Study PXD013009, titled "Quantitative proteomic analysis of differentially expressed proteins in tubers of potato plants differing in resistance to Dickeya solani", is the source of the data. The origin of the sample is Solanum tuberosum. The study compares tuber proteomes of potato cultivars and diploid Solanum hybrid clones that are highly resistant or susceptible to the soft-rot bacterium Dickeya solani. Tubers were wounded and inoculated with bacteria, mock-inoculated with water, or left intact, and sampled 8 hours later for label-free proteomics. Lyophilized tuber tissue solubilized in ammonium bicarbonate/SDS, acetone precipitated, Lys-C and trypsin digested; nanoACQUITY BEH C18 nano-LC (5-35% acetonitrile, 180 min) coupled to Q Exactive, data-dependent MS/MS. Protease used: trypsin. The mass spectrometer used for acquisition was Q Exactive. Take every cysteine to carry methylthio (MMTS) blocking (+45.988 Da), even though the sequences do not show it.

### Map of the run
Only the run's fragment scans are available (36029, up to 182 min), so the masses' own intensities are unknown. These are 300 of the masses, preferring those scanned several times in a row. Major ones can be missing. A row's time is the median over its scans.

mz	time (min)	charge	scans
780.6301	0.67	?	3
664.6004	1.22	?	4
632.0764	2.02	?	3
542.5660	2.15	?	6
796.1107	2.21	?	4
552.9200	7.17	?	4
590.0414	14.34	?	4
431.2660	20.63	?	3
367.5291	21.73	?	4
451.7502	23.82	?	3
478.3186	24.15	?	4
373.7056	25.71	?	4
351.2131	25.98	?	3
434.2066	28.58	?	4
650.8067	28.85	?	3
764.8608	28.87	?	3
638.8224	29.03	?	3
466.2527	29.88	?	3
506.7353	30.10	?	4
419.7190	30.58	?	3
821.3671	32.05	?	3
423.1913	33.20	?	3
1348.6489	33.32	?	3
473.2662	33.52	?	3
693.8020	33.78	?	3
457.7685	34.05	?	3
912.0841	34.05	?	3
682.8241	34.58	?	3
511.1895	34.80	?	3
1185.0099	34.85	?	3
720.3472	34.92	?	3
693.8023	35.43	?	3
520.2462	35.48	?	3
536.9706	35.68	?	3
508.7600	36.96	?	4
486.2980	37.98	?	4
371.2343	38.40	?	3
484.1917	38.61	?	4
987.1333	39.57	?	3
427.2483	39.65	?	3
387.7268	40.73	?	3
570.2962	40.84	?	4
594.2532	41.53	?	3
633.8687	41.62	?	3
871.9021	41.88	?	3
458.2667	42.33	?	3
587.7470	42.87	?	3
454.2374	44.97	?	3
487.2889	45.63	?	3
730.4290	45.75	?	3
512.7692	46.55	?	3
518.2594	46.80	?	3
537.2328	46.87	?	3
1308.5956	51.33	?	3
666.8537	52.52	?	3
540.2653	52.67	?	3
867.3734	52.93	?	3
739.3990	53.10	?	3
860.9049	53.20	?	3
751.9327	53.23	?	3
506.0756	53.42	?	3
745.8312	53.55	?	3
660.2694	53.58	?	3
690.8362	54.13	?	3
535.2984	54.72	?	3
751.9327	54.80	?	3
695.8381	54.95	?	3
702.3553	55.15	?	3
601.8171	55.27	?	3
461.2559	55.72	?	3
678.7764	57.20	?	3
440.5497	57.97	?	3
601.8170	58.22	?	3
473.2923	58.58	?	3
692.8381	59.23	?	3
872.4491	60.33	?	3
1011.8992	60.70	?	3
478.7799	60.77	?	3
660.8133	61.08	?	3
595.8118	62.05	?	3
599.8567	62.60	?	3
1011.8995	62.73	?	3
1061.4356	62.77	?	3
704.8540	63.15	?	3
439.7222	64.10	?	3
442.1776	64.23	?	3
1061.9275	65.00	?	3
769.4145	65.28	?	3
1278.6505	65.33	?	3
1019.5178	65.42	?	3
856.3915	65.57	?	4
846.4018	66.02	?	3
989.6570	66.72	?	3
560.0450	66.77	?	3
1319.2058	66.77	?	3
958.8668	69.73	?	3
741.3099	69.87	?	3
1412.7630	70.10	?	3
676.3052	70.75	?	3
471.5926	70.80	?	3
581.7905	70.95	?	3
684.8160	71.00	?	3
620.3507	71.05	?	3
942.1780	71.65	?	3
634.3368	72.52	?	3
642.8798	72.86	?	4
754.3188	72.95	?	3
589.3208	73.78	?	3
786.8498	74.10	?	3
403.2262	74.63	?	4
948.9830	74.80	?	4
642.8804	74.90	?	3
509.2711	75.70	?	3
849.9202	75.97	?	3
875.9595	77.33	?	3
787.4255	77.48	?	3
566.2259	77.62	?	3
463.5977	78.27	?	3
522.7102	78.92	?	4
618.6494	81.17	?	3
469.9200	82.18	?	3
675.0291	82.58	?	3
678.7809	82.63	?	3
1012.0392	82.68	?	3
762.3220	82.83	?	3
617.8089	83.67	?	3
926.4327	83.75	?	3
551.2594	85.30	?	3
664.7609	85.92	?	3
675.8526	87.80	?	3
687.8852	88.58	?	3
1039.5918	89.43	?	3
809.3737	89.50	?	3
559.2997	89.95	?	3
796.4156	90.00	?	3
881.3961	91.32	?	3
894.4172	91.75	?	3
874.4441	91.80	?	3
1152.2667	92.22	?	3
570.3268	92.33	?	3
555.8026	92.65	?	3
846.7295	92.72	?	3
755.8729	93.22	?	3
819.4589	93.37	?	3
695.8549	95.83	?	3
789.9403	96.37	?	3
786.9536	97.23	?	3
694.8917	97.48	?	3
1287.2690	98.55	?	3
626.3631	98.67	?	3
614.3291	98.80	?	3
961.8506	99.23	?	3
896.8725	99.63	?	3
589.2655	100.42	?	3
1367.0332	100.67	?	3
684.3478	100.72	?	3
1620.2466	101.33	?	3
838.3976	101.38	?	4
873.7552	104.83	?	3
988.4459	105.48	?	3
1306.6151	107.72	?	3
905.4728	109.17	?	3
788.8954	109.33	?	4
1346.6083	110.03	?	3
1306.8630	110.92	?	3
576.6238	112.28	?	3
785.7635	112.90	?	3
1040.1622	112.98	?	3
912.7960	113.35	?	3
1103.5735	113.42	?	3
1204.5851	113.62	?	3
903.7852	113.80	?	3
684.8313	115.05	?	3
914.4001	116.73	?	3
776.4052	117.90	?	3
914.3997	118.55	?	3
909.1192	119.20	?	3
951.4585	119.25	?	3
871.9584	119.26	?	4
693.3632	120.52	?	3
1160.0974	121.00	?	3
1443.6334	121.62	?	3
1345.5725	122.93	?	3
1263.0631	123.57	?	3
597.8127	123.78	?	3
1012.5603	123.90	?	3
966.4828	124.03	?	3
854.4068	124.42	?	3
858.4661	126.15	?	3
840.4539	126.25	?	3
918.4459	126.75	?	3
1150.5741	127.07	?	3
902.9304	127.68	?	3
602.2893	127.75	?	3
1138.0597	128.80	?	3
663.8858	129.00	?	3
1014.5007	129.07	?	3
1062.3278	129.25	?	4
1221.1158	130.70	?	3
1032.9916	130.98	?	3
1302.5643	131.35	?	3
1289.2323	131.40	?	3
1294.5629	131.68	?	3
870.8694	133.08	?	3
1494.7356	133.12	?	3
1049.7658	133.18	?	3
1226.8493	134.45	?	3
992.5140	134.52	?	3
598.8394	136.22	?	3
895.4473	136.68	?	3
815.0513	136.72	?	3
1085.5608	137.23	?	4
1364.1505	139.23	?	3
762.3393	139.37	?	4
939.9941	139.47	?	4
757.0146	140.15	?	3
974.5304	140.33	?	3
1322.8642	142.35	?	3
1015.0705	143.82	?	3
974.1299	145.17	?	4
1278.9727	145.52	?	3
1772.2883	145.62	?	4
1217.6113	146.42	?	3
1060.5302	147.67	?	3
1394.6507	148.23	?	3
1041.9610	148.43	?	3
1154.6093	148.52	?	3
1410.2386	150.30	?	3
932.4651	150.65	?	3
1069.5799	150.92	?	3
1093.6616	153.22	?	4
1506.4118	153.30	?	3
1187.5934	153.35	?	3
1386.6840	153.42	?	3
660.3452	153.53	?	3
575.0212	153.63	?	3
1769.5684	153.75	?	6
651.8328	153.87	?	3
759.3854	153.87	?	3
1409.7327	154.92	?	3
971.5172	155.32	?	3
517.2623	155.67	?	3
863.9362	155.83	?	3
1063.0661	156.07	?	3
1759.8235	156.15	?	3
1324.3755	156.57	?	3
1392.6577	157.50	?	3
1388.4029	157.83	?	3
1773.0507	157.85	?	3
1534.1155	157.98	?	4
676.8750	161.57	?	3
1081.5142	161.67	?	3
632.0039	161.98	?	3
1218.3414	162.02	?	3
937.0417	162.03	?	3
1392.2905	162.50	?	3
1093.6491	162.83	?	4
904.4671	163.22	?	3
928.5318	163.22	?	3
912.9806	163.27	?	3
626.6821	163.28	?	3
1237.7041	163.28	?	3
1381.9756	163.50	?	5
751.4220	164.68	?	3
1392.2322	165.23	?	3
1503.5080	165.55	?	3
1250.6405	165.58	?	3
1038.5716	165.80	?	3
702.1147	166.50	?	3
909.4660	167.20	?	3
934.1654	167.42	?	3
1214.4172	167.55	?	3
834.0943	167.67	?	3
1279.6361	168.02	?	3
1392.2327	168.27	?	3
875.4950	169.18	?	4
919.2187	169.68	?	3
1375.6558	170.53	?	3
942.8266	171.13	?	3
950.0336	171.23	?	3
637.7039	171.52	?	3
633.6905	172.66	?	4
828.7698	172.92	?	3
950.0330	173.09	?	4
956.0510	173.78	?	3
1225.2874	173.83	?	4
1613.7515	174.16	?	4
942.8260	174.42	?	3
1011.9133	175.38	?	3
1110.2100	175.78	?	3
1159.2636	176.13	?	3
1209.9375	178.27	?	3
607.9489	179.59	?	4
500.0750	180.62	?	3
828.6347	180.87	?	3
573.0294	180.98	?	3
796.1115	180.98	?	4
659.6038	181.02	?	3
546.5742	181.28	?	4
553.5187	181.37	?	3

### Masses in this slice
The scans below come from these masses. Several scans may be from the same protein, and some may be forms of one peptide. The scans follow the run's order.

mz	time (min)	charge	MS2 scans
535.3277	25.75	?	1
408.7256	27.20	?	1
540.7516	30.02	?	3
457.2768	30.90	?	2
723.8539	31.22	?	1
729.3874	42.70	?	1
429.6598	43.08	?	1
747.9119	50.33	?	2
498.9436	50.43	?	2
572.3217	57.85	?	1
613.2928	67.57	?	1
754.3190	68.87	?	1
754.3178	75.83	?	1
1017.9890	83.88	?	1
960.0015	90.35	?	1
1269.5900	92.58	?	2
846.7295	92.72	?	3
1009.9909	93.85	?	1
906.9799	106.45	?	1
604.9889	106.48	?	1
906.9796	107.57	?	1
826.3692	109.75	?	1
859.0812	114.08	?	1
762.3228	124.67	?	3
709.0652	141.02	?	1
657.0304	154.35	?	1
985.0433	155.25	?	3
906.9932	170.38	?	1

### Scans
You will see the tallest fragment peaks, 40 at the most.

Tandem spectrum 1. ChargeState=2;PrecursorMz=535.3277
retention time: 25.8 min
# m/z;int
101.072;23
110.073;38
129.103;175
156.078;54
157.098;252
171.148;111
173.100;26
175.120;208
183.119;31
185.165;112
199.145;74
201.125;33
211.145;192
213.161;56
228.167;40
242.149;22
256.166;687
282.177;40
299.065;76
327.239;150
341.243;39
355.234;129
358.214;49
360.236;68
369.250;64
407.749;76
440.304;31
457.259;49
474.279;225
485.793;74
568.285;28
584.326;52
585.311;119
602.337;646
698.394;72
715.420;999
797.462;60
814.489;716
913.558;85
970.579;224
Peak identities:
- y1, 175.120
- y3, 360.236
- y4, 474.279
- y5, 602.337
- y6, 715.420
- y6^2, 358.214
- y7, 814.489
- y7^2, 407.749
- y8, 913.558
- y9, 970.579
- y9^2, 485.793
- b2, 157.098
- b3, 256.166
- b4, 355.234
- y5-17, 585.311
- y6-17, 698.394
- y7-17, 797.462
- a2, 129.103
- a4, 327.239
- VV-28 internal, 171.148
- VI-28 internal, 185.165
- VV internal, 199.145
- VI internal, 213.161
- IQ internal, 242.149
- GVVI internal, 369.250
- Q immonium, 101.072
Sequence: VGVVIQNGKR
Conf.: secure

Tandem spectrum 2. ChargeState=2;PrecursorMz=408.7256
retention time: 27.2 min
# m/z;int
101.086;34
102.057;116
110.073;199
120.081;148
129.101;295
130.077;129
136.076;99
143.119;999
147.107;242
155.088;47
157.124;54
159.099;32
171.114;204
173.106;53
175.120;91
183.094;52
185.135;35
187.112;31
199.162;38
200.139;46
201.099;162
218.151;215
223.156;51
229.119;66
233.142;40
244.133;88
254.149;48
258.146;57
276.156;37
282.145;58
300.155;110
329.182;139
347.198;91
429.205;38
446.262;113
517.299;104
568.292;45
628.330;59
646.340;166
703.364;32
Peak identities:
- y2, 218.151
- y3, 347.198
- y4, 446.262
- y5, 517.299
- y6, 646.340
- b2, 171.114
- b3, 300.155
- y1-18, 129.101
- y2-18, 200.139
- y3-18, 329.182
- y6-18, 628.330
- b3-18, 282.145
- a2, 143.119
- VE internal, 229.119
Sequence: GIEAVEAK
Conf.: secure

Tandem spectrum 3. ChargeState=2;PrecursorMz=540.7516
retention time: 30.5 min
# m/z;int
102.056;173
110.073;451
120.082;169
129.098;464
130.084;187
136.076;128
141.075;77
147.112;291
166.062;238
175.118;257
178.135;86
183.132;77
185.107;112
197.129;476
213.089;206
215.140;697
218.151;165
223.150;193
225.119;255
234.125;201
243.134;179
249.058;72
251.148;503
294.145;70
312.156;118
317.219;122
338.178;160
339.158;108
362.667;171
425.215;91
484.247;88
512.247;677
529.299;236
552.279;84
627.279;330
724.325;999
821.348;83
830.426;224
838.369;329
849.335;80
Peak identities:
- y1, 175.118
- y3, 425.215
- y4, 512.247
- y5, 627.279
- y6, 724.325
- y6^2, 362.667
- y7, 838.369
- b2, 243.134
- y7-17, 821.348
- a1, 102.056
- a2, 215.140
- PD internal, 213.089
- Y immonium, 136.076
Sequence: ELNPDSSYR
Conf.: secure

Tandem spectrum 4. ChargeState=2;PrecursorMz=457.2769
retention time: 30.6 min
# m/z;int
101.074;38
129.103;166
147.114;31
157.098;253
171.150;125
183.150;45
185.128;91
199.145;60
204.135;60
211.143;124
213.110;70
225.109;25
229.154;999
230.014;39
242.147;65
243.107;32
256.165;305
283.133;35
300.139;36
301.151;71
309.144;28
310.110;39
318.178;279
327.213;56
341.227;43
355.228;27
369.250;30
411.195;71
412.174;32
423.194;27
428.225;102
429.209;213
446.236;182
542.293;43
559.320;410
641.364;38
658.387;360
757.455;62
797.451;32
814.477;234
Against scan 1, this peptide measures about 156.10 Da lighter. Shared peaks include scan 1's b2, b3 and b4. Shifted by that mass: that scan's y3 to 204.135 (y2 here), y4 to 318.178 (y3 here), y5 to 446.236 (y4 here), y6 to 559.320 (y5 here), y7 to 658.387 (y6 here).
Peak identities:
- y1, 147.114
- y2, 204.135
- y3, 318.178
- y4, 446.236
- y5, 559.320
- y6, 658.387
- y7, 757.455
- y8, 814.477
- b2, 157.098
- b3, 256.165
- b4, 355.228
- y3-17, 301.151
- y4-18, 428.225
- y4-17, 429.209
- y5-17, 542.293
- y6-17, 641.364
- y8-17, 797.451
- a2, 129.103
- VV-28 internal, 171.150
- VV internal, 199.145
- QN internal, 243.107
- GVVI internal, 369.250
Sequence: VGVVIQNGK
Conf.: secure

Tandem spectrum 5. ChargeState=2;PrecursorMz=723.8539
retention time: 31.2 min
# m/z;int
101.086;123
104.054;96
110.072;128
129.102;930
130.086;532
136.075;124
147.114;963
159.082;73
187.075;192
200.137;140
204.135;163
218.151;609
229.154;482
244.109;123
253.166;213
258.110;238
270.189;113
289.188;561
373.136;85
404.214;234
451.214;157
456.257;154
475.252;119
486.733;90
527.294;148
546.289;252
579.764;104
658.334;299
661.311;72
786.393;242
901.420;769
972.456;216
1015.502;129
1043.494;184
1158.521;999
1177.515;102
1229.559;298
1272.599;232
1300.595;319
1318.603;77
Peak identities:
- y1, 147.114
- y2, 218.151
- y3, 289.188
- y4, 404.214
- y5, 475.252
- y6, 546.289
- y7, 661.311
- y12, 1177.515
- b2, 270.189
- b4, 456.257
- b5, 527.294
- b6, 658.334
- b7, 786.393
- b8, 901.420
- b8^2, 451.214
- b9, 972.456
- b9^2, 486.733
- b10, 1043.494
- b11, 1158.521
- b11^2, 579.764
- b12, 1229.559
- b13, 1300.595
- y1-18, 129.102
- y1-17, 130.086
- y2-18, 200.137
- b2-17, 253.166
- a10, 1015.502
- a13, 1272.599
- GEA internal, 258.110
- DAAD internal, 373.136
- M immonium, 104.054
Sequence: LRGEAMQDAADAAK
Conf.: secure

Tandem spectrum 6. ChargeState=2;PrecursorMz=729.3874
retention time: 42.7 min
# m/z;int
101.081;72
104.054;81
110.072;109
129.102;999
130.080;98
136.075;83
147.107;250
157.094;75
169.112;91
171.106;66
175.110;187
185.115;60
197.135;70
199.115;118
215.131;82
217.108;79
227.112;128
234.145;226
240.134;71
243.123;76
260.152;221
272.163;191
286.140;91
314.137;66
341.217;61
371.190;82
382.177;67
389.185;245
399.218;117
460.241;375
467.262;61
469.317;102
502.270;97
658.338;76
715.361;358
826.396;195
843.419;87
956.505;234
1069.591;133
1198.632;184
Peak identities:
- y2, 234.145
- y4, 460.241
- y6, 658.338
- y7, 715.361
- y8, 843.419
- y9, 956.505
- y10, 1069.591
- y11, 1198.632
- b3, 389.185
- b4, 502.270
- y1-18, 129.102
- y8-17, 826.396
- PES internal, 314.137
- M immonium, 104.054
Sequence: MKEILQGPTPESK
Conf.: secure

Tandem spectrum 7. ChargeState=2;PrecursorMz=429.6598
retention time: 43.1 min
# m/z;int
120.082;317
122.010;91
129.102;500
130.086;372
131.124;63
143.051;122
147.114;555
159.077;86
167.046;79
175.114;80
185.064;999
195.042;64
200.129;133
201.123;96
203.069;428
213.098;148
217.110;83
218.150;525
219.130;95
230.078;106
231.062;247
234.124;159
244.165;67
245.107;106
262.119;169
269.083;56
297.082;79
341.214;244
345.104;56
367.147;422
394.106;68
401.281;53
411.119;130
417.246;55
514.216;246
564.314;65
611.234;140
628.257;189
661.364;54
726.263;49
Peak identities:
- y1, 147.114
- y2, 218.150
- y3, 367.147
- y4, 514.216
- y5, 628.257
- b2, 231.062
- b3, 345.104
- y1-18, 129.102
- y1-17, 130.086
- y2-17, 201.123
- y5-17, 611.234
- y6-17, 726.263
- a2, 203.069
- DN internal, 230.078
- NF-28 internal, 234.124
- NF internal, 262.119
- NFC internal, 411.119
- F immonium, 120.082
Sequence: DDNFCAK
Conf.: secure

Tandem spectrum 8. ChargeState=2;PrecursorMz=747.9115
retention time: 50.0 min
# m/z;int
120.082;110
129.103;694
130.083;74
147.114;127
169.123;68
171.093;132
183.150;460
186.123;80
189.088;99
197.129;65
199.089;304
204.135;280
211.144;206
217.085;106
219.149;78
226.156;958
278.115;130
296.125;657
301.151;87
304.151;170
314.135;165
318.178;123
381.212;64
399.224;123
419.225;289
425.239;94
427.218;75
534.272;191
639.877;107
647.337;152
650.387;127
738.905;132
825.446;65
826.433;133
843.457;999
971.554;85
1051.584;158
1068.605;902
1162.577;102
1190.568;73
Peak identities:
- y1, 147.114
- y2, 204.135
- y3, 318.178
- y4, 419.225
- y6, 647.337
- y8, 843.457
- y9, 971.554
- y10, 1068.605
- y12^2, 639.877
- b2, 217.085
- b3, 314.135
- b4, 427.218
- y1-18, 129.103
- y2-18, 186.123
- y3-17, 301.151
- y8-18, 825.446
- y8-17, 826.433
- y10-17, 1051.584
- b3-18, 296.125
- a2, 189.088
- a4, 399.224
- prec-18^2, 738.905
- PL-28 internal, 183.150
- PV internal, 197.129
- PL internal, 211.144
- PK internal, 226.156
- PVLD internal, 425.239
- PKPVLD internal, 650.387
Sequence: ESPLPKPVLDTNGK
Conf.: secure

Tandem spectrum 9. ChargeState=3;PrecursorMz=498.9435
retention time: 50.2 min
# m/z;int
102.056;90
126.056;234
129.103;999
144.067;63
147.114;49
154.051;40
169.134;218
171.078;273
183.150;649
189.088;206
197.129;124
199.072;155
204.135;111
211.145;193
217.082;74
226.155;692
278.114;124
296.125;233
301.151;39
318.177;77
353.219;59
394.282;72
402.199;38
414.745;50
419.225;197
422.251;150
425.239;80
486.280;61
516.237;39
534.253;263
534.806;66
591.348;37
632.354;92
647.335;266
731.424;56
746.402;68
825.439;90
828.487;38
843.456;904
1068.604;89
Same neutral mass as scan 8, in a different charge state and at about the same time. Recurring here: that scan's b2, y1, y2, y3, y4, y6, y8 and y10.
Peak identities:
- y1, 147.114
- y2, 204.135
- y3, 318.177
- y4, 419.225
- y5, 534.253
- y6, 647.335
- y7, 746.402
- y8, 843.456
- y9^2, 486.280
- y10, 1068.604
- y10^2, 534.806
- y11^2, 591.348
- b2, 217.082
- y1-18, 129.103
- y3-17, 301.151
- y4-17, 402.199
- y5-18, 516.237
- y8-18, 825.439
- b2-18, 199.072
- b3-18, 296.125
- a1, 102.056
- a2, 189.088
- PV-28 internal, 169.134
- PL-28 internal, 183.150
- PV internal, 197.129
- PL internal, 211.145
- PK internal, 226.155
- PVLD internal, 425.239
Sequence: ESPLPKPVLDTNGK
Conf.: secure

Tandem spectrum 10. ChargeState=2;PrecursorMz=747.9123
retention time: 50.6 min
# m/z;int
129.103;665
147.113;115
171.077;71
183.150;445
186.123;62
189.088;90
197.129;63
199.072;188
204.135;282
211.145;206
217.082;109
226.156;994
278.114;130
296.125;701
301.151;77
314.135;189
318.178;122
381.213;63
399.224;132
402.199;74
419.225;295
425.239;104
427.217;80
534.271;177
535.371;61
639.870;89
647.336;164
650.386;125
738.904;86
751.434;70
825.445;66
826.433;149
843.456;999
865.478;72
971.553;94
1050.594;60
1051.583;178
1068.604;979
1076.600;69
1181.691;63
Same neutral mass as scan 9, at another charge and at about the same time. Shared peaks include that scan's b2, y1, y2, y3, y4, y6, y8 and y10.
Peak identities:
- y1, 147.113
- y2, 204.135
- y3, 318.178
- y4, 419.225
- y6, 647.336
- y8, 843.456
- y9, 971.553
- y10, 1068.604
- y11, 1181.691
- y12^2, 639.870
- b2, 217.082
- b3, 314.135
- b4, 427.217
- b10, 1076.600
- y1-18, 129.103
- y2-18, 186.123
- y3-17, 301.151
- y4-17, 402.199
- y8-18, 825.445
- y8-17, 826.433
- y10-18, 1050.594
- y10-17, 1051.583
- b2-18, 199.072
- b3-18, 296.125
- a2, 189.088
- a4, 399.224
- prec-18^2, 738.904
- PL-28 internal, 183.150
- PV internal, 197.129
- PL internal, 211.145
- PK internal, 226.156
- PVLD internal, 425.239
- PKPVLD internal, 650.386
Sequence: ESPLPKPVLDTNGK
Conf.: secure

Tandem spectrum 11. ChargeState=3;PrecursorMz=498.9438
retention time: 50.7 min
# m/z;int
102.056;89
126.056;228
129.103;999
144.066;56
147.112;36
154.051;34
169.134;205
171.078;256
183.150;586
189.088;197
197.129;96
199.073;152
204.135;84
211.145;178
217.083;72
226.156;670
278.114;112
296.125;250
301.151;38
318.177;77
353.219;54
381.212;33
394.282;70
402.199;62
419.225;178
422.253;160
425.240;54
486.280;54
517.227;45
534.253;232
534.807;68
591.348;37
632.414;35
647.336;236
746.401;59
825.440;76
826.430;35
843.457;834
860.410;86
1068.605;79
Same neutral mass as scan 10, at another charge and at about the same time. The peaks in common include that scan's b2, y1, y2, y3, y4, y6, y8 and y10.
Peak identities:
- y1, 147.112
- y2, 204.135
- y3, 318.177
- y4, 419.225
- y5, 534.253
- y6, 647.336
- y7, 746.401
- y8, 843.457
- y9^2, 486.280
- y10, 1068.605
- y10^2, 534.807
- y11^2, 591.348
- b2, 217.083
- y1-18, 129.103
- y3-17, 301.151
- y4-17, 402.199
- y5-17, 517.227
- y8-18, 825.440
- y8-17, 826.430
- b2-18, 199.073
- b3-18, 296.125
- a1, 102.056
- a2, 189.088
- PV-28 internal, 169.134
- PL-28 internal, 183.150
- PV internal, 197.129
- PL internal, 211.145
- PK internal, 226.156
- PVLD internal, 425.240
- PLPKPV internal, 632.414
Sequence: ESPLPKPVLDTNGK
Conf.: secure

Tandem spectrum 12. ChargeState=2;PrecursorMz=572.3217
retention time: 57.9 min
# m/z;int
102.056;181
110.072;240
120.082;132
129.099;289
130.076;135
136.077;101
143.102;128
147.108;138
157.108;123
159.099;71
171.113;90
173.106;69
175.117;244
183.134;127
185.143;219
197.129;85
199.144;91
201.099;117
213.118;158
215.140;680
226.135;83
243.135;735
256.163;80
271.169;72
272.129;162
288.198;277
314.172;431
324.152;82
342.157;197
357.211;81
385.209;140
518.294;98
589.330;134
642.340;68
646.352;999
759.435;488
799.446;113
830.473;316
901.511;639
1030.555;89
Peak identities:
- y1, 175.117
- y4, 518.294
- y5, 589.330
- y6, 646.352
- y7, 759.435
- y8, 830.473
- y9, 901.511
- y10, 1030.555
- b2, 243.135
- b3, 314.172
- b4, 385.209
- y1-18, 157.108
- a2, 215.140
- a4, 357.211
- LG internal, 171.113
- E immonium, 102.056
Sequence: LEAALGATEIR
Conf.: secure

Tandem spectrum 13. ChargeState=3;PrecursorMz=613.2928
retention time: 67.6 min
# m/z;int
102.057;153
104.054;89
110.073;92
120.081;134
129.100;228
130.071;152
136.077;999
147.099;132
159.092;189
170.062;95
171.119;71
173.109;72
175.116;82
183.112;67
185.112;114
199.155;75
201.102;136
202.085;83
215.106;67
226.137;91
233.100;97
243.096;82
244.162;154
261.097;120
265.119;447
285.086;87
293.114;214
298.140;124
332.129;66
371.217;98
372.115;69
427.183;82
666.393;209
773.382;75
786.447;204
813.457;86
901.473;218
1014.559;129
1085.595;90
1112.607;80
Peak identities:
- y2, 244.162
- y7, 786.447
- y8, 901.473
- y9, 1014.559
- y10, 1085.595
- y14^2, 773.382
- b2, 293.114
- a2, 265.119
- MEA internal, 332.129
- E immonium, 102.057
- M immonium, 104.054
- Y immonium, 136.077
Sequence: YEEMEAALDSGERLPK
Conf.: probable

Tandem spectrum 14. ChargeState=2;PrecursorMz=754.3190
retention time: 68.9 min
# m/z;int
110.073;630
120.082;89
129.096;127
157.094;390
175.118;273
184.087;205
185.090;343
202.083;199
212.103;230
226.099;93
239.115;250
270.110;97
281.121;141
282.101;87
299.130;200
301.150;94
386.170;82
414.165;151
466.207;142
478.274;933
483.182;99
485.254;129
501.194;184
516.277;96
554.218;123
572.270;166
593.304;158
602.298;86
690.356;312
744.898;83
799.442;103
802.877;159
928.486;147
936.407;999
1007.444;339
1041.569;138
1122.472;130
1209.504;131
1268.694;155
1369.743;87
Peak identities:
- y1, 175.118
- y4, 478.274
- y5, 593.304
- y6, 690.356
- y8, 936.407
- y9, 1007.444
- y10, 1122.472
- y11, 1209.504
- b2, 185.090
- b4, 386.170
- b5, 501.194
- b3-18, 281.121
- b5-18, 483.182
- b6-18, 554.218
- NS internal, 202.083
- PN internal, 212.103
- PDG internal, 270.110
- PNSD internal, 414.165
- F immonium, 120.082
Sequence: SPNSDAPCPDGVFR
Conf.: secure

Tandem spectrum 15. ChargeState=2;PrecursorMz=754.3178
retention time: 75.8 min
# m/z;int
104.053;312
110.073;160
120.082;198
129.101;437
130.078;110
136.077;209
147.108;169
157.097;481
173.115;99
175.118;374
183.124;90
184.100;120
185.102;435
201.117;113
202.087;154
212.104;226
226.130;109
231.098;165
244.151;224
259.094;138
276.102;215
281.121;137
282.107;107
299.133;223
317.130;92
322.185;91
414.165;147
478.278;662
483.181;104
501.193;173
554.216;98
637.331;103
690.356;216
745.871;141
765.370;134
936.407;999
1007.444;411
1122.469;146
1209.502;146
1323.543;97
Same precursor as scan 14, but 7 min later. Recurring here: scan 14's b5, y1, y4, y6, y8, y9, y10 and y11.
Peak identities:
- y1, 175.118
- y2, 322.185
- y4, 478.278
- y6, 690.356
- y8, 936.407
- y9, 1007.444
- y10, 1122.469
- y11, 1209.502
- y12, 1323.543
- b3, 299.133
- b5, 501.193
- b3-18, 281.121
- b3-17, 282.107
- b5-18, 483.181
- b6-18, 554.216
- a2, 157.097
- PN internal, 212.104
- F immonium, 120.082
Sequence: SPNSDAPCPDGVFR
Conf.: secure

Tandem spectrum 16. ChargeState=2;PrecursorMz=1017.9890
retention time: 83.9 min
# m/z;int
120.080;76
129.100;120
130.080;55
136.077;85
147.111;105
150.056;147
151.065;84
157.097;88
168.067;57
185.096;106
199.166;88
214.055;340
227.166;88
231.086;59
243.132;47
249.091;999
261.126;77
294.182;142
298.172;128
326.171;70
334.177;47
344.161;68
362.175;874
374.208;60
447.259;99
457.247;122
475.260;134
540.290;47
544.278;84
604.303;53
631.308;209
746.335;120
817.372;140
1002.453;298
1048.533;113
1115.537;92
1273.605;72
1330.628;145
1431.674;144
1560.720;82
Peak identities:
- y1, 147.111
- y2, 294.182
- y3, 457.247
- y4, 544.278
- y5, 631.308
- y6, 746.335
- y7, 817.372
- y9, 1002.453
- y10, 1115.537
- y12, 1273.605
- y13, 1330.628
- y14, 1431.674
- y15, 1560.720
- b2, 249.091
- b3, 362.175
- b4, 475.260
- b5, 604.303
- b3-18, 344.161
- a3, 334.177
- LE internal, 243.132
- M(+15.99)L internal, 261.126
- M(+15.99)LL internal, 374.208
- F immonium, 120.080
- Y immonium, 136.077
Sequence: TM(+15.99)LLETGGTIGQADSSYFK
Conf.: secure

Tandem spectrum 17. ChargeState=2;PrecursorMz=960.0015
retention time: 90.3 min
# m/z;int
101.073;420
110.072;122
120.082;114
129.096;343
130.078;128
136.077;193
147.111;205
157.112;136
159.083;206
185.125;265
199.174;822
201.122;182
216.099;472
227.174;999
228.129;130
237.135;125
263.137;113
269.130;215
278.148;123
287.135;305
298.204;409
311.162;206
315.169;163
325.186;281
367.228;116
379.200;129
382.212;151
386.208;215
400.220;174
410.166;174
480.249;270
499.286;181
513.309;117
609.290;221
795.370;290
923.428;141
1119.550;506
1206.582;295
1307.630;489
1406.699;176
Peak identities:
- y1, 147.111
- y3, 379.200
- y4, 480.249
- y5, 609.290
- y6, 795.370
- y7, 923.428
- y9, 1119.550
- y10, 1206.582
- y11, 1307.630
- y12, 1406.699
- b2, 227.174
- b5, 513.309
- ASQ internal, 287.135
- SQV internal, 315.169
- PVQ internal, 325.186
- LASQ internal, 400.220
Sequence: ILASQVTSPVQWETTMK
Conf.: secure

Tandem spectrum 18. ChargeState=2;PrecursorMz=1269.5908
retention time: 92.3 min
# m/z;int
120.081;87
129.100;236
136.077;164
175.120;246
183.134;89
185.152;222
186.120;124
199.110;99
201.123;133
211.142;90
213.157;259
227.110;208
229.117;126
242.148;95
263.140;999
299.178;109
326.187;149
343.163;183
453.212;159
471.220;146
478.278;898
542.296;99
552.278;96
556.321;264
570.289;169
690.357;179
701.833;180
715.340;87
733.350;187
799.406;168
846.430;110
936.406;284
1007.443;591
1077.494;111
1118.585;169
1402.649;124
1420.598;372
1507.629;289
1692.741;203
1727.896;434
Compared with scan 14, this peptide measures about 1030.54 Da heavier. Recurring here: scan 14's y1, y4, y6, y8 and y9.
Peak identities:
- y1, 175.120
- y4, 478.278
- y6, 690.357
- y8, 936.406
- y9, 1007.443
- y13, 1420.598
- y14, 1507.629
- y16, 1692.741
- b3, 242.148
- b6, 471.220
- b7, 570.289
- b8, 733.350
- b9, 846.430
- b12, 1118.585
- b6-18, 453.212
- b7-18, 552.278
- b8-18, 715.340
- a7, 542.296
- VY internal, 263.140
- LGGD internal, 343.163
- F immonium, 120.081
- Y immonium, 136.077
Sequence: GALGGDVYLGKSPNSDAPCPDGVFR
Conf.: secure

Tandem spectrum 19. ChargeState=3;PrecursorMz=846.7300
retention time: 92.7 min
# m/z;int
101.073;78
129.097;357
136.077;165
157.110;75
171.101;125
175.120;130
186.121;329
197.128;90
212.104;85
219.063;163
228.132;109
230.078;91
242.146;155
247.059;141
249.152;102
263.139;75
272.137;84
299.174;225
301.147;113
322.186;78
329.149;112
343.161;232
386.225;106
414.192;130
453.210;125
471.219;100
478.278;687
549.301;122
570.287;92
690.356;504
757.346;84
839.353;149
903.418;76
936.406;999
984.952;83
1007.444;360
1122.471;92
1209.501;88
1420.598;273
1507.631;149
The same neutral mass as scan 18, in a different charge state and at about the same time. The peaks in common include scan 18's b7, y1, y4, y6, y8, y9, y13 and y14.
Peak identities:
- y1, 175.120
- y2, 322.186
- y4, 478.278
- y6, 690.356
- y7, 839.353
- y8, 936.406
- y9, 1007.444
- y10, 1122.471
- y11, 1209.501
- y13, 1420.598
- y14, 1507.631
- y17^2, 903.418
- y18^2, 984.952
- b4, 299.174
- b6, 471.219
- b7, 570.287
- y1-18, 157.110
- b6-18, 453.210
- PN internal, 212.104
- PC-28 internal, 219.063
- LGG internal, 228.132
- GGD internal, 230.078
- PC internal, 247.059
- VY internal, 263.139
- LGGD internal, 343.161
- Y immonium, 136.077
Sequence: GALGGDVYLGKSPNSDAPCPDGVFR
Conf.: secure

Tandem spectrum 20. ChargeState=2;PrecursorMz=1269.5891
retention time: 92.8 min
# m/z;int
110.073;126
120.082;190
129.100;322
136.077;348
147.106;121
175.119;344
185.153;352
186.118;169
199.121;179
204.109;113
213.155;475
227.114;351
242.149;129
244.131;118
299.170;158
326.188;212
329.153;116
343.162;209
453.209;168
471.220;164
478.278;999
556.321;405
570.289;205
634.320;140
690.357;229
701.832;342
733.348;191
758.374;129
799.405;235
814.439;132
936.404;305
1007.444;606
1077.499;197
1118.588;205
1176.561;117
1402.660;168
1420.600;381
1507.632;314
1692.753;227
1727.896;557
The same precursor as scan 18. The peaks in common include that scan's y1, y4, y6, y8, y9, y13, y14 and y16.
Peak identities:
- y1, 175.119
- y4, 478.278
- y6, 690.357
- y8, 936.404
- y9, 1007.444
- y13, 1420.600
- y14, 1507.632
- y16, 1692.753
- b3, 242.149
- b4, 299.170
- b6, 471.220
- b7, 570.289
- b8, 733.348
- b12, 1118.588
- b6-18, 453.209
- LGGD internal, 343.162
- F immonium, 120.082
- Y immonium, 136.077
Sequence: GALGGDVYLGKSPNSDAPCPDGVFR
Conf.: secure

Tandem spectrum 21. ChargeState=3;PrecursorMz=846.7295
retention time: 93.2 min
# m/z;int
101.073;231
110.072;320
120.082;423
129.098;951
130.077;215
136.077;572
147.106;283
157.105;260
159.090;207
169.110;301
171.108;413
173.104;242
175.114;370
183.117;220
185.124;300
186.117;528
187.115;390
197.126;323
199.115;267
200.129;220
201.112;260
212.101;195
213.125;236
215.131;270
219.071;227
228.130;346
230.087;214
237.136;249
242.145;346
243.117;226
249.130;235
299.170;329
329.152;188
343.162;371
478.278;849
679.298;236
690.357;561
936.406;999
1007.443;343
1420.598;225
Same neutral mass as scan 18, in a different charge state. The peaks in common include scan 18's y4, y6, y8, y9 and y13.
Peak identities:
- y4, 478.278
- y6, 690.357
- y8, 936.406
- y9, 1007.443
- y13, 1420.598
- b4, 299.170
- LGGD internal, 343.162
- F immonium, 120.082
- Y immonium, 136.077
Sequence: GALGGDVYLGKSPNSDAPCPDGVFR
Conf.: probable

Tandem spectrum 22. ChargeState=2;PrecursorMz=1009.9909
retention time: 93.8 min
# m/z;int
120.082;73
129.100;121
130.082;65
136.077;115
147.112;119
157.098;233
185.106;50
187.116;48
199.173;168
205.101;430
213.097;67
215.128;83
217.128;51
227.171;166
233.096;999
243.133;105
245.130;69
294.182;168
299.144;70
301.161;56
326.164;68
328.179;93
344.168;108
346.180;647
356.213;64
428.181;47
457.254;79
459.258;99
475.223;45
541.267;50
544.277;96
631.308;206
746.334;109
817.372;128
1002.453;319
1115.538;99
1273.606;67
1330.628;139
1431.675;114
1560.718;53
Compared with scan 16, this peptide measures about 16.00 Da lighter. Recurring here: that scan's y6, y7, y9, y10, y12, y13, y14 and y15. Shifted by that mass: scan 16's b2 to 233.096, b3 to 346.180.
Peak identities:
- y1, 147.112
- y2, 294.182
- y4, 544.277
- y5, 631.308
- y6, 746.334
- y7, 817.372
- y9, 1002.453
- y10, 1115.538
- y12, 1273.606
- y13, 1330.628
- y14, 1431.675
- y15, 1560.718
- b2, 233.096
- b3, 346.180
- a2, 205.101
- LE internal, 243.133
- ML internal, 245.130
- F immonium, 120.082
- Y immonium, 136.077
Sequence: TMLLETGGTIGQADSSYFK
Conf.: secure

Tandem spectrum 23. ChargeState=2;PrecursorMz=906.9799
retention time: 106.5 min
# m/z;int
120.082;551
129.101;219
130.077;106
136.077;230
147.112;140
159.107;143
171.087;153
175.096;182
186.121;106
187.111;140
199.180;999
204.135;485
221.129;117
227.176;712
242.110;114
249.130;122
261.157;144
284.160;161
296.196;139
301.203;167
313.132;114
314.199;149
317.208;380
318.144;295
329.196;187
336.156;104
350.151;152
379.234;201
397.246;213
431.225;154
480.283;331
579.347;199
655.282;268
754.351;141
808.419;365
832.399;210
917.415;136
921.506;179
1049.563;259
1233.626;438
Peak identities:
- y1, 147.112
- y2, 204.135
- y4, 480.283
- y5, 579.347
- y8, 808.419
- y9, 921.506
- y11, 1049.563
- b2, 227.176
- y1-18, 129.101
- y2-17, 187.111
- b3-18, 296.196
- b4-18, 397.246
- a2, 199.180
- YW internal, 350.151
- Y immonium, 136.077
Sequence: IISTYWGALGGDVYLGK
Conf.: secure

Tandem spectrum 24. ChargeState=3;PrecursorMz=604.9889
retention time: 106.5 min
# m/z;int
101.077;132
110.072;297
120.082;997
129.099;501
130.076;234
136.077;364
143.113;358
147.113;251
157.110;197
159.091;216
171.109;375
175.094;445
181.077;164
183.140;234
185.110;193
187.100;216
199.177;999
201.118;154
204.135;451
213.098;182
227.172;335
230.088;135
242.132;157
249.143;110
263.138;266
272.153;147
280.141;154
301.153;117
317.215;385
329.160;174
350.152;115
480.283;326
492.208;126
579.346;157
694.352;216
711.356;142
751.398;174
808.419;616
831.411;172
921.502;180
Same neutral mass as scan 23, at another charge and at about the same time. Shared peaks include that scan's b2, y1, y2, y4, y5, y8 and y9.
Peak identities:
- y1, 147.113
- y2, 204.135
- y3, 317.215
- y4, 480.283
- y5, 579.346
- y7, 751.398
- y8, 808.419
- y9, 921.502
- b2, 227.172
- a2, 199.177
- Y immonium, 136.077
- W immonium, 159.091
Sequence: IISTYWGALGGDVYLGK
Conf.: secure

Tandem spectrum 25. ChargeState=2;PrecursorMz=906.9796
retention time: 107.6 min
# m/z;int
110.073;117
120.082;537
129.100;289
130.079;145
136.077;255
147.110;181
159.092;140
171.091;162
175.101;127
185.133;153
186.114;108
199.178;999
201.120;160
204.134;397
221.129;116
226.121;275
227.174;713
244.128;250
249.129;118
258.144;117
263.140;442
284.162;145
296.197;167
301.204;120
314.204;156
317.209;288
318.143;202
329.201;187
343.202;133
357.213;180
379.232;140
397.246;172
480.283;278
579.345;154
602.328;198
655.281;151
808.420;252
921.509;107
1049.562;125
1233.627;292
Same neutral mass as scan 24, at another charge. Shared peaks include that scan's b2, y1, y2, y4, y5, y8 and y9.
Peak identities:
- y1, 147.110
- y2, 204.134
- y4, 480.283
- y5, 579.345
- y8, 808.420
- y9, 921.509
- y11, 1049.562
- b2, 227.174
- b3, 314.204
- y1-18, 129.100
- b3-18, 296.197
- b4-18, 397.246
- a2, 199.178
- VY internal, 263.140
- Y immonium, 136.077
- W immonium, 159.092
Sequence: IISTYWGALGGDVYLGK
Conf.: secure

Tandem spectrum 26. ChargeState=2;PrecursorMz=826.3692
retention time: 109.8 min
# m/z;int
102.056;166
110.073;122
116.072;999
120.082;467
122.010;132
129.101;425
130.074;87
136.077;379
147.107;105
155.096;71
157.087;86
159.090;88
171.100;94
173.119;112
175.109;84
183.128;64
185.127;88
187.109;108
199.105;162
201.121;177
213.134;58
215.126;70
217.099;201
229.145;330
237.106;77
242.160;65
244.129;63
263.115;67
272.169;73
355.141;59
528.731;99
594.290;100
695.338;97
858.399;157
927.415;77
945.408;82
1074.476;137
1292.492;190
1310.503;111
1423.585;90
Peak identities:
- y1, 116.072
- b6, 594.290
- b7, 695.338
- b8, 858.399
- b10, 1074.476
- b12, 1310.503
- b13, 1423.585
- b2-17, 199.105
- b9-18, 927.415
- b10-18^2, 528.731
- b12-18, 1292.492
- E immonium, 102.056
- F immonium, 120.082
- Y immonium, 136.077
Sequence: KSSSGFTYSECSLLP
Conf.: secure

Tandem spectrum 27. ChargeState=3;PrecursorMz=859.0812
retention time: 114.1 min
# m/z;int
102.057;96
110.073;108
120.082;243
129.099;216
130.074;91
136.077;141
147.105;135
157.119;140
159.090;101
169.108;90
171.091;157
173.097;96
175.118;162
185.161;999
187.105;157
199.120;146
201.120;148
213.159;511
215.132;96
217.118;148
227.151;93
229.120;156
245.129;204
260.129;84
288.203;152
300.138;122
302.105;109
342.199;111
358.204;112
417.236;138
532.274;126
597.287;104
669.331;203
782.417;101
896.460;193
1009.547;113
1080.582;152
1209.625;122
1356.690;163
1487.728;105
Peak identities:
- y1, 175.118
- y2, 288.203
- y4, 532.274
- y5, 669.331
- y6, 782.417
- y7, 896.460
- y8, 1009.547
- y9, 1080.582
- y10, 1209.625
- y11, 1356.690
- y12, 1487.728
- b2, 213.159
- b3, 342.199
- E immonium, 102.057
- H immonium, 110.073
- F immonium, 120.082
Sequence: IVESTSGDEGLMFEALNLHDELR
Conf.: secure

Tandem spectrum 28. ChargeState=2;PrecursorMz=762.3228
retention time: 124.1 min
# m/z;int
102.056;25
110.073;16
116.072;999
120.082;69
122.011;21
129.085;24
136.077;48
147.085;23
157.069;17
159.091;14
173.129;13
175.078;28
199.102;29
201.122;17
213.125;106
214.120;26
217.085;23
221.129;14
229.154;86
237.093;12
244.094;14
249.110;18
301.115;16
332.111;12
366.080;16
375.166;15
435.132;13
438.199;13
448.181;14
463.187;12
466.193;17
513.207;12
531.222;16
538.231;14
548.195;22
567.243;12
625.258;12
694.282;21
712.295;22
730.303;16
Relative to scan 26, the neutral mass is about 128.09 Da lighter. Recurring here: that scan's y1. Shifted by that mass: that scan's b6 to 466.193 (b5 here), b7 to 567.243 (b6 here), b8 to 730.303 (b7 here).
Peak identities:
- y1, 116.072
- y2, 229.154
- b5, 466.193
- b6, 567.243
- b7, 730.303
- b3-18, 244.094
- b4-18, 301.115
- b5-18, 448.181
- b7-18, 712.295
- a5, 438.199
- SL-28 internal, 173.129
- SL internal, 201.122
- SEC internal, 366.080
- E immonium, 102.056
- F immonium, 120.082
- Y immonium, 136.077
Sequence: SSSGFTYSECSLLP
Conf.: probable

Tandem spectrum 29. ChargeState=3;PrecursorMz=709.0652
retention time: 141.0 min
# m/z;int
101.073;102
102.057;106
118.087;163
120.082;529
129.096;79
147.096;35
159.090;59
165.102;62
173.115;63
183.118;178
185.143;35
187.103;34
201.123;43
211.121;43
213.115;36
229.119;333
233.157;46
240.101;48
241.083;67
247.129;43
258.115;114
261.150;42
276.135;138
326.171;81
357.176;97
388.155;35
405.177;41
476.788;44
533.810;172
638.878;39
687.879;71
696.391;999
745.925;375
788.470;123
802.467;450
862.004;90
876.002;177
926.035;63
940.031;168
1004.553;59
Peak identities:
- y1, 118.087
- y2, 247.129
- b8^2, 476.788
- b9^2, 533.810
- b11^2, 638.878
- b12^2, 696.391
- b13^2, 745.925
- b14^2, 802.467
- b15^2, 876.002
- b16^2, 940.031
- b17^2, 1004.553
- y2-18, 229.119
- y3-18, 357.176
- b12-17^2, 687.879
- FQ internal, 276.135
- PLD internal, 326.171
- FQE internal, 405.177
- F immonium, 120.082
Sequence: RRLALVNENPLDVLFQEV
Conf.: secure

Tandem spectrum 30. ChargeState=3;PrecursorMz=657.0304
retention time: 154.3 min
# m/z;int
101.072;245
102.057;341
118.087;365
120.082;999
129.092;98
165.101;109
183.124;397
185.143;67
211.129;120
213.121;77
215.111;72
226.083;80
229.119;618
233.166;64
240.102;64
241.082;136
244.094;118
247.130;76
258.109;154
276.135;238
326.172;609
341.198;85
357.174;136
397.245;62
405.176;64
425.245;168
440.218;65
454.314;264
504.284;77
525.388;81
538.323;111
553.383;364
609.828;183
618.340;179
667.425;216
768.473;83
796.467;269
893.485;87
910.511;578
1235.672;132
Relative to scan 29, this peptide measures about 156.10 Da lighter. The peaks in common include scan 29's y1 and y2. Shifted by that mass, divided by the ion's charge: scan 29's b12^2 to 618.340 (b11^2 here).
Peak identities:
- y1, 118.087
- y2, 247.130
- b4, 454.314
- b5, 553.383
- b6, 667.425
- b7, 796.467
- b8, 910.511
- b9^2, 504.284
- b11, 1235.672
- b11^2, 618.340
- y2-18, 229.119
- y3-18, 357.174
- b8-17, 893.485
- b11-17^2, 609.828
- a5, 525.388
- a7, 768.473
- NE-18 internal, 226.083
- NE internal, 244.094
- QE internal, 258.109
- FQ internal, 276.135
- PLD internal, 326.172
- FQE internal, 405.176
- PLDVL internal, 538.323
- Q immonium, 101.072
- F immonium, 120.082
Sequence: RLALVNENPLDVLFQEV
Conf.: secure

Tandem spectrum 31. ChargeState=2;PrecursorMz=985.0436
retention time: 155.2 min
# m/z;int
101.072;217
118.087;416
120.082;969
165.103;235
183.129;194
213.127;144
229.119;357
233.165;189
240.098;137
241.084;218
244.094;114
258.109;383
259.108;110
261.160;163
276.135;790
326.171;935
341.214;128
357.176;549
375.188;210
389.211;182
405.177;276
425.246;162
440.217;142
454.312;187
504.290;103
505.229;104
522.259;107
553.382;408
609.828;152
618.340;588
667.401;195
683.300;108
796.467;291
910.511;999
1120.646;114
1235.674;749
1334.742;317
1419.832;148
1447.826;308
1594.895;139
The same neutral mass as scan 30, in a different charge state. Recurring here: scan 30's b4, b5, b7, b8, b9^2, b11, b11^2 and y1.
Peak identities:
- y1, 118.087
- y3, 375.188
- y4, 522.259
- b4, 454.312
- b5, 553.382
- b7, 796.467
- b8, 910.511
- b9^2, 504.290
- b10, 1120.646
- b11, 1235.674
- b11^2, 618.340
- b12, 1334.742
- b13, 1447.826
- b14, 1594.895
- y2-18, 229.119
- y3-18, 357.176
- y4-17, 505.229
- b11-17^2, 609.828
- a13, 1419.832
- LF-28 internal, 233.165
- QE-18 internal, 240.098
- NE internal, 244.094
- QE internal, 258.109
- LF internal, 261.160
- FQ internal, 276.135
- PLD internal, 326.171
- FQE internal, 405.177
- NPLD internal, 440.217
- Q immonium, 101.072
- F immonium, 120.082
Sequence: RLALVNENPLDVLFQEV
Conf.: secure

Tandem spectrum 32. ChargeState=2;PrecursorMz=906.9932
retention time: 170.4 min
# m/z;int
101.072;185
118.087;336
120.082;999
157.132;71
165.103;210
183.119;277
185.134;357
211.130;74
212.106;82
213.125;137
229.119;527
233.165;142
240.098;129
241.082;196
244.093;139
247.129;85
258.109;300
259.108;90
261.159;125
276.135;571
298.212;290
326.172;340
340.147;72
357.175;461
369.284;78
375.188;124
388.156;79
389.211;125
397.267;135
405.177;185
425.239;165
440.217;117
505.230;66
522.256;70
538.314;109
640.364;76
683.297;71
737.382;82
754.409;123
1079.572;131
Relative to scan 30, this peptide measures about 156.10 Da lighter. Recurring here: scan 30's y1 and y2. Shifted by that mass: that scan's b4 to 298.212 (b3 here), b7 to 640.364 (b6 here), b8 to 754.409 (b7 here), b11 to 1079.572 (b10 here).
Peak identities:
- y1, 118.087
- y2, 247.129
- y3, 375.188
- y4, 522.256
- b3, 298.212
- b6, 640.364
- b7, 754.409
- b10, 1079.572
- y2-18, 229.119
- y3-18, 357.175
- y4-17, 505.230
- b7-17, 737.382
- a2, 157.132
- LF-28 internal, 233.165
- QE-18 internal, 240.098
- NE internal, 244.093
- QE internal, 258.109
- LF internal, 261.159
- FQ internal, 276.135
- PLD internal, 326.172
- FQE internal, 405.177
- PLDV internal, 425.239
- Q immonium, 101.072
- F immonium, 120.082
Sequence: LALVNENPLDVLFQEV
Conf.: secure

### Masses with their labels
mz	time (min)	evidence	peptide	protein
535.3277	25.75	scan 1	VGVVIQNGKR	Aspartic protease inhibitor 8 (P17979)
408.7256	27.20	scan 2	GIEAVEAK	Malonyl-CoA:ACP transacylase (MAT) domain-containing protein (A0ABQ7WVL3)
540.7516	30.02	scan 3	ELNPDSSYR	Aspartic protease inhibitor 8 (P17979)
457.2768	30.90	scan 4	VGVVIQNGK	Aspartic protease inhibitor 8 (P17979)
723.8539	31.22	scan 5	LRGEAMQDAADAAK	Malonyl-CoA:ACP transacylase (MAT) domain-containing protein (A0ABQ7WVL3)
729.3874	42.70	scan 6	MKEILQGPTPESK	VHS domain-containing protein (M1ANH9)
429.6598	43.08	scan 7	DDNFCAK	Aspartic protease inhibitor 8 (P17979)
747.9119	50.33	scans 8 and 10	ESPLPKPVLDTNGK	Aspartic protease inhibitor 8 (P17979) (or a close relative)
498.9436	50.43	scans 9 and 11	ESPLPKPVLDTNGK	Aspartic protease inhibitor 8 (P17979) (or a close relative)
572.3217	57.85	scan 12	LEAALGATEIR	Malonyl-CoA:ACP transacylase (MAT) domain-containing protein (A0ABQ7WVL3)
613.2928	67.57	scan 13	YEEMEAALDSGERLPK	VHS domain-containing protein (M1ANH9)
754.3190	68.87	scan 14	SPNSDAPCPDGVFR	Aspartic protease inhibitor 8 (P17979) (or a close relative)
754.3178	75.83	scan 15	SPNSDAPCPDGVFR	Aspartic protease inhibitor 8 (P17979) (or a close relative)
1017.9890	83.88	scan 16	TM(+15.99)LLETGGTIGQADSSYFK	Aspartic protease inhibitor 8 (P17979) (or a close relative)
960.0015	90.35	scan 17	ILASQVTSPVQWETTMK	Malonyl-CoA:ACP transacylase (MAT) domain-containing protein (A0ABQ7WVL3)
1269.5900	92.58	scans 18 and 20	GALGGDVYLGKSPNSDAPCPDGVFR	Aspartic protease inhibitor 8 (P17979) (or a close relative)
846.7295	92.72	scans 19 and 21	GALGGDVYLGKSPNSDAPCPDGVFR	Aspartic protease inhibitor 8 (P17979) (or a close relative)
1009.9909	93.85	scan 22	TMLLETGGTIGQADSSYFK	Aspartic protease inhibitor 8 (P17979) (or a close relative)
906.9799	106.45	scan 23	IISTYWGALGGDVYLGK	a variant or close relative of Aspartic protease inhibitor 8 (P17979)
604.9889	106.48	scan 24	IISTYWGALGGDVYLGK	a variant or close relative of Aspartic protease inhibitor 8 (P17979)
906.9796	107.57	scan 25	IISTYWGALGGDVYLGK	a variant or close relative of Aspartic protease inhibitor 8 (P17979)
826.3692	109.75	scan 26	KSSSGFTYSECSLLP	Metallocarboxypeptidase inhibitor (Q3S486)
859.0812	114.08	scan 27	IVESTSGDEGLMFEALNLHDELR	VHS domain-containing protein (M1ANH9)
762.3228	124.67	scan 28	SSSGFTYSECSLLP	Metallocarboxypeptidase inhibitor (Q3S486)
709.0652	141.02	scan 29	RRLALVNENPLDVLFQEV	Aspartic protease inhibitor 8 (P17979)
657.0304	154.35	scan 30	RLALVNENPLDVLFQEV	Aspartic protease inhibitor 8 (P17979)
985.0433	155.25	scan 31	RLALVNENPLDVLFQEV	Aspartic protease inhibitor 8 (P17979)
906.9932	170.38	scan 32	LALVNENPLDVLFQEV	Aspartic protease inhibitor 8 (P17979)

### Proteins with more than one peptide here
- Scans 1, 3, 4, 7, 8, 9, 10, 11, 14, 15, 16, 18, 19, 20, 21, 22, 23, 24, 25, 29, 30, 31 and 32: 12 peptides of Aspartic protease inhibitor 8 (P17979) or of its close relatives.
- Scans 2, 5, 12 and 17: 4 peptides of Malonyl-CoA:ACP transacylase (MAT) domain-containing protein (KY290_003676, A0ABQ7WVL3). These scans cover residues 172-185, 235-242, 272-282 and 306-322 of its 359 residues.
- Scans 6, 13 and 27: 3 peptides of VHS domain-containing protein (LOC102598068, M1ANH9). These scans cover residues 32-44, 262-284 and 290-305 of its 383 residues.
- Scans 26 and 28: 2 peptides of Metallocarboxypeptidase inhibitor (Q3S486). These scans cover residues 76-90 of its 90 residues.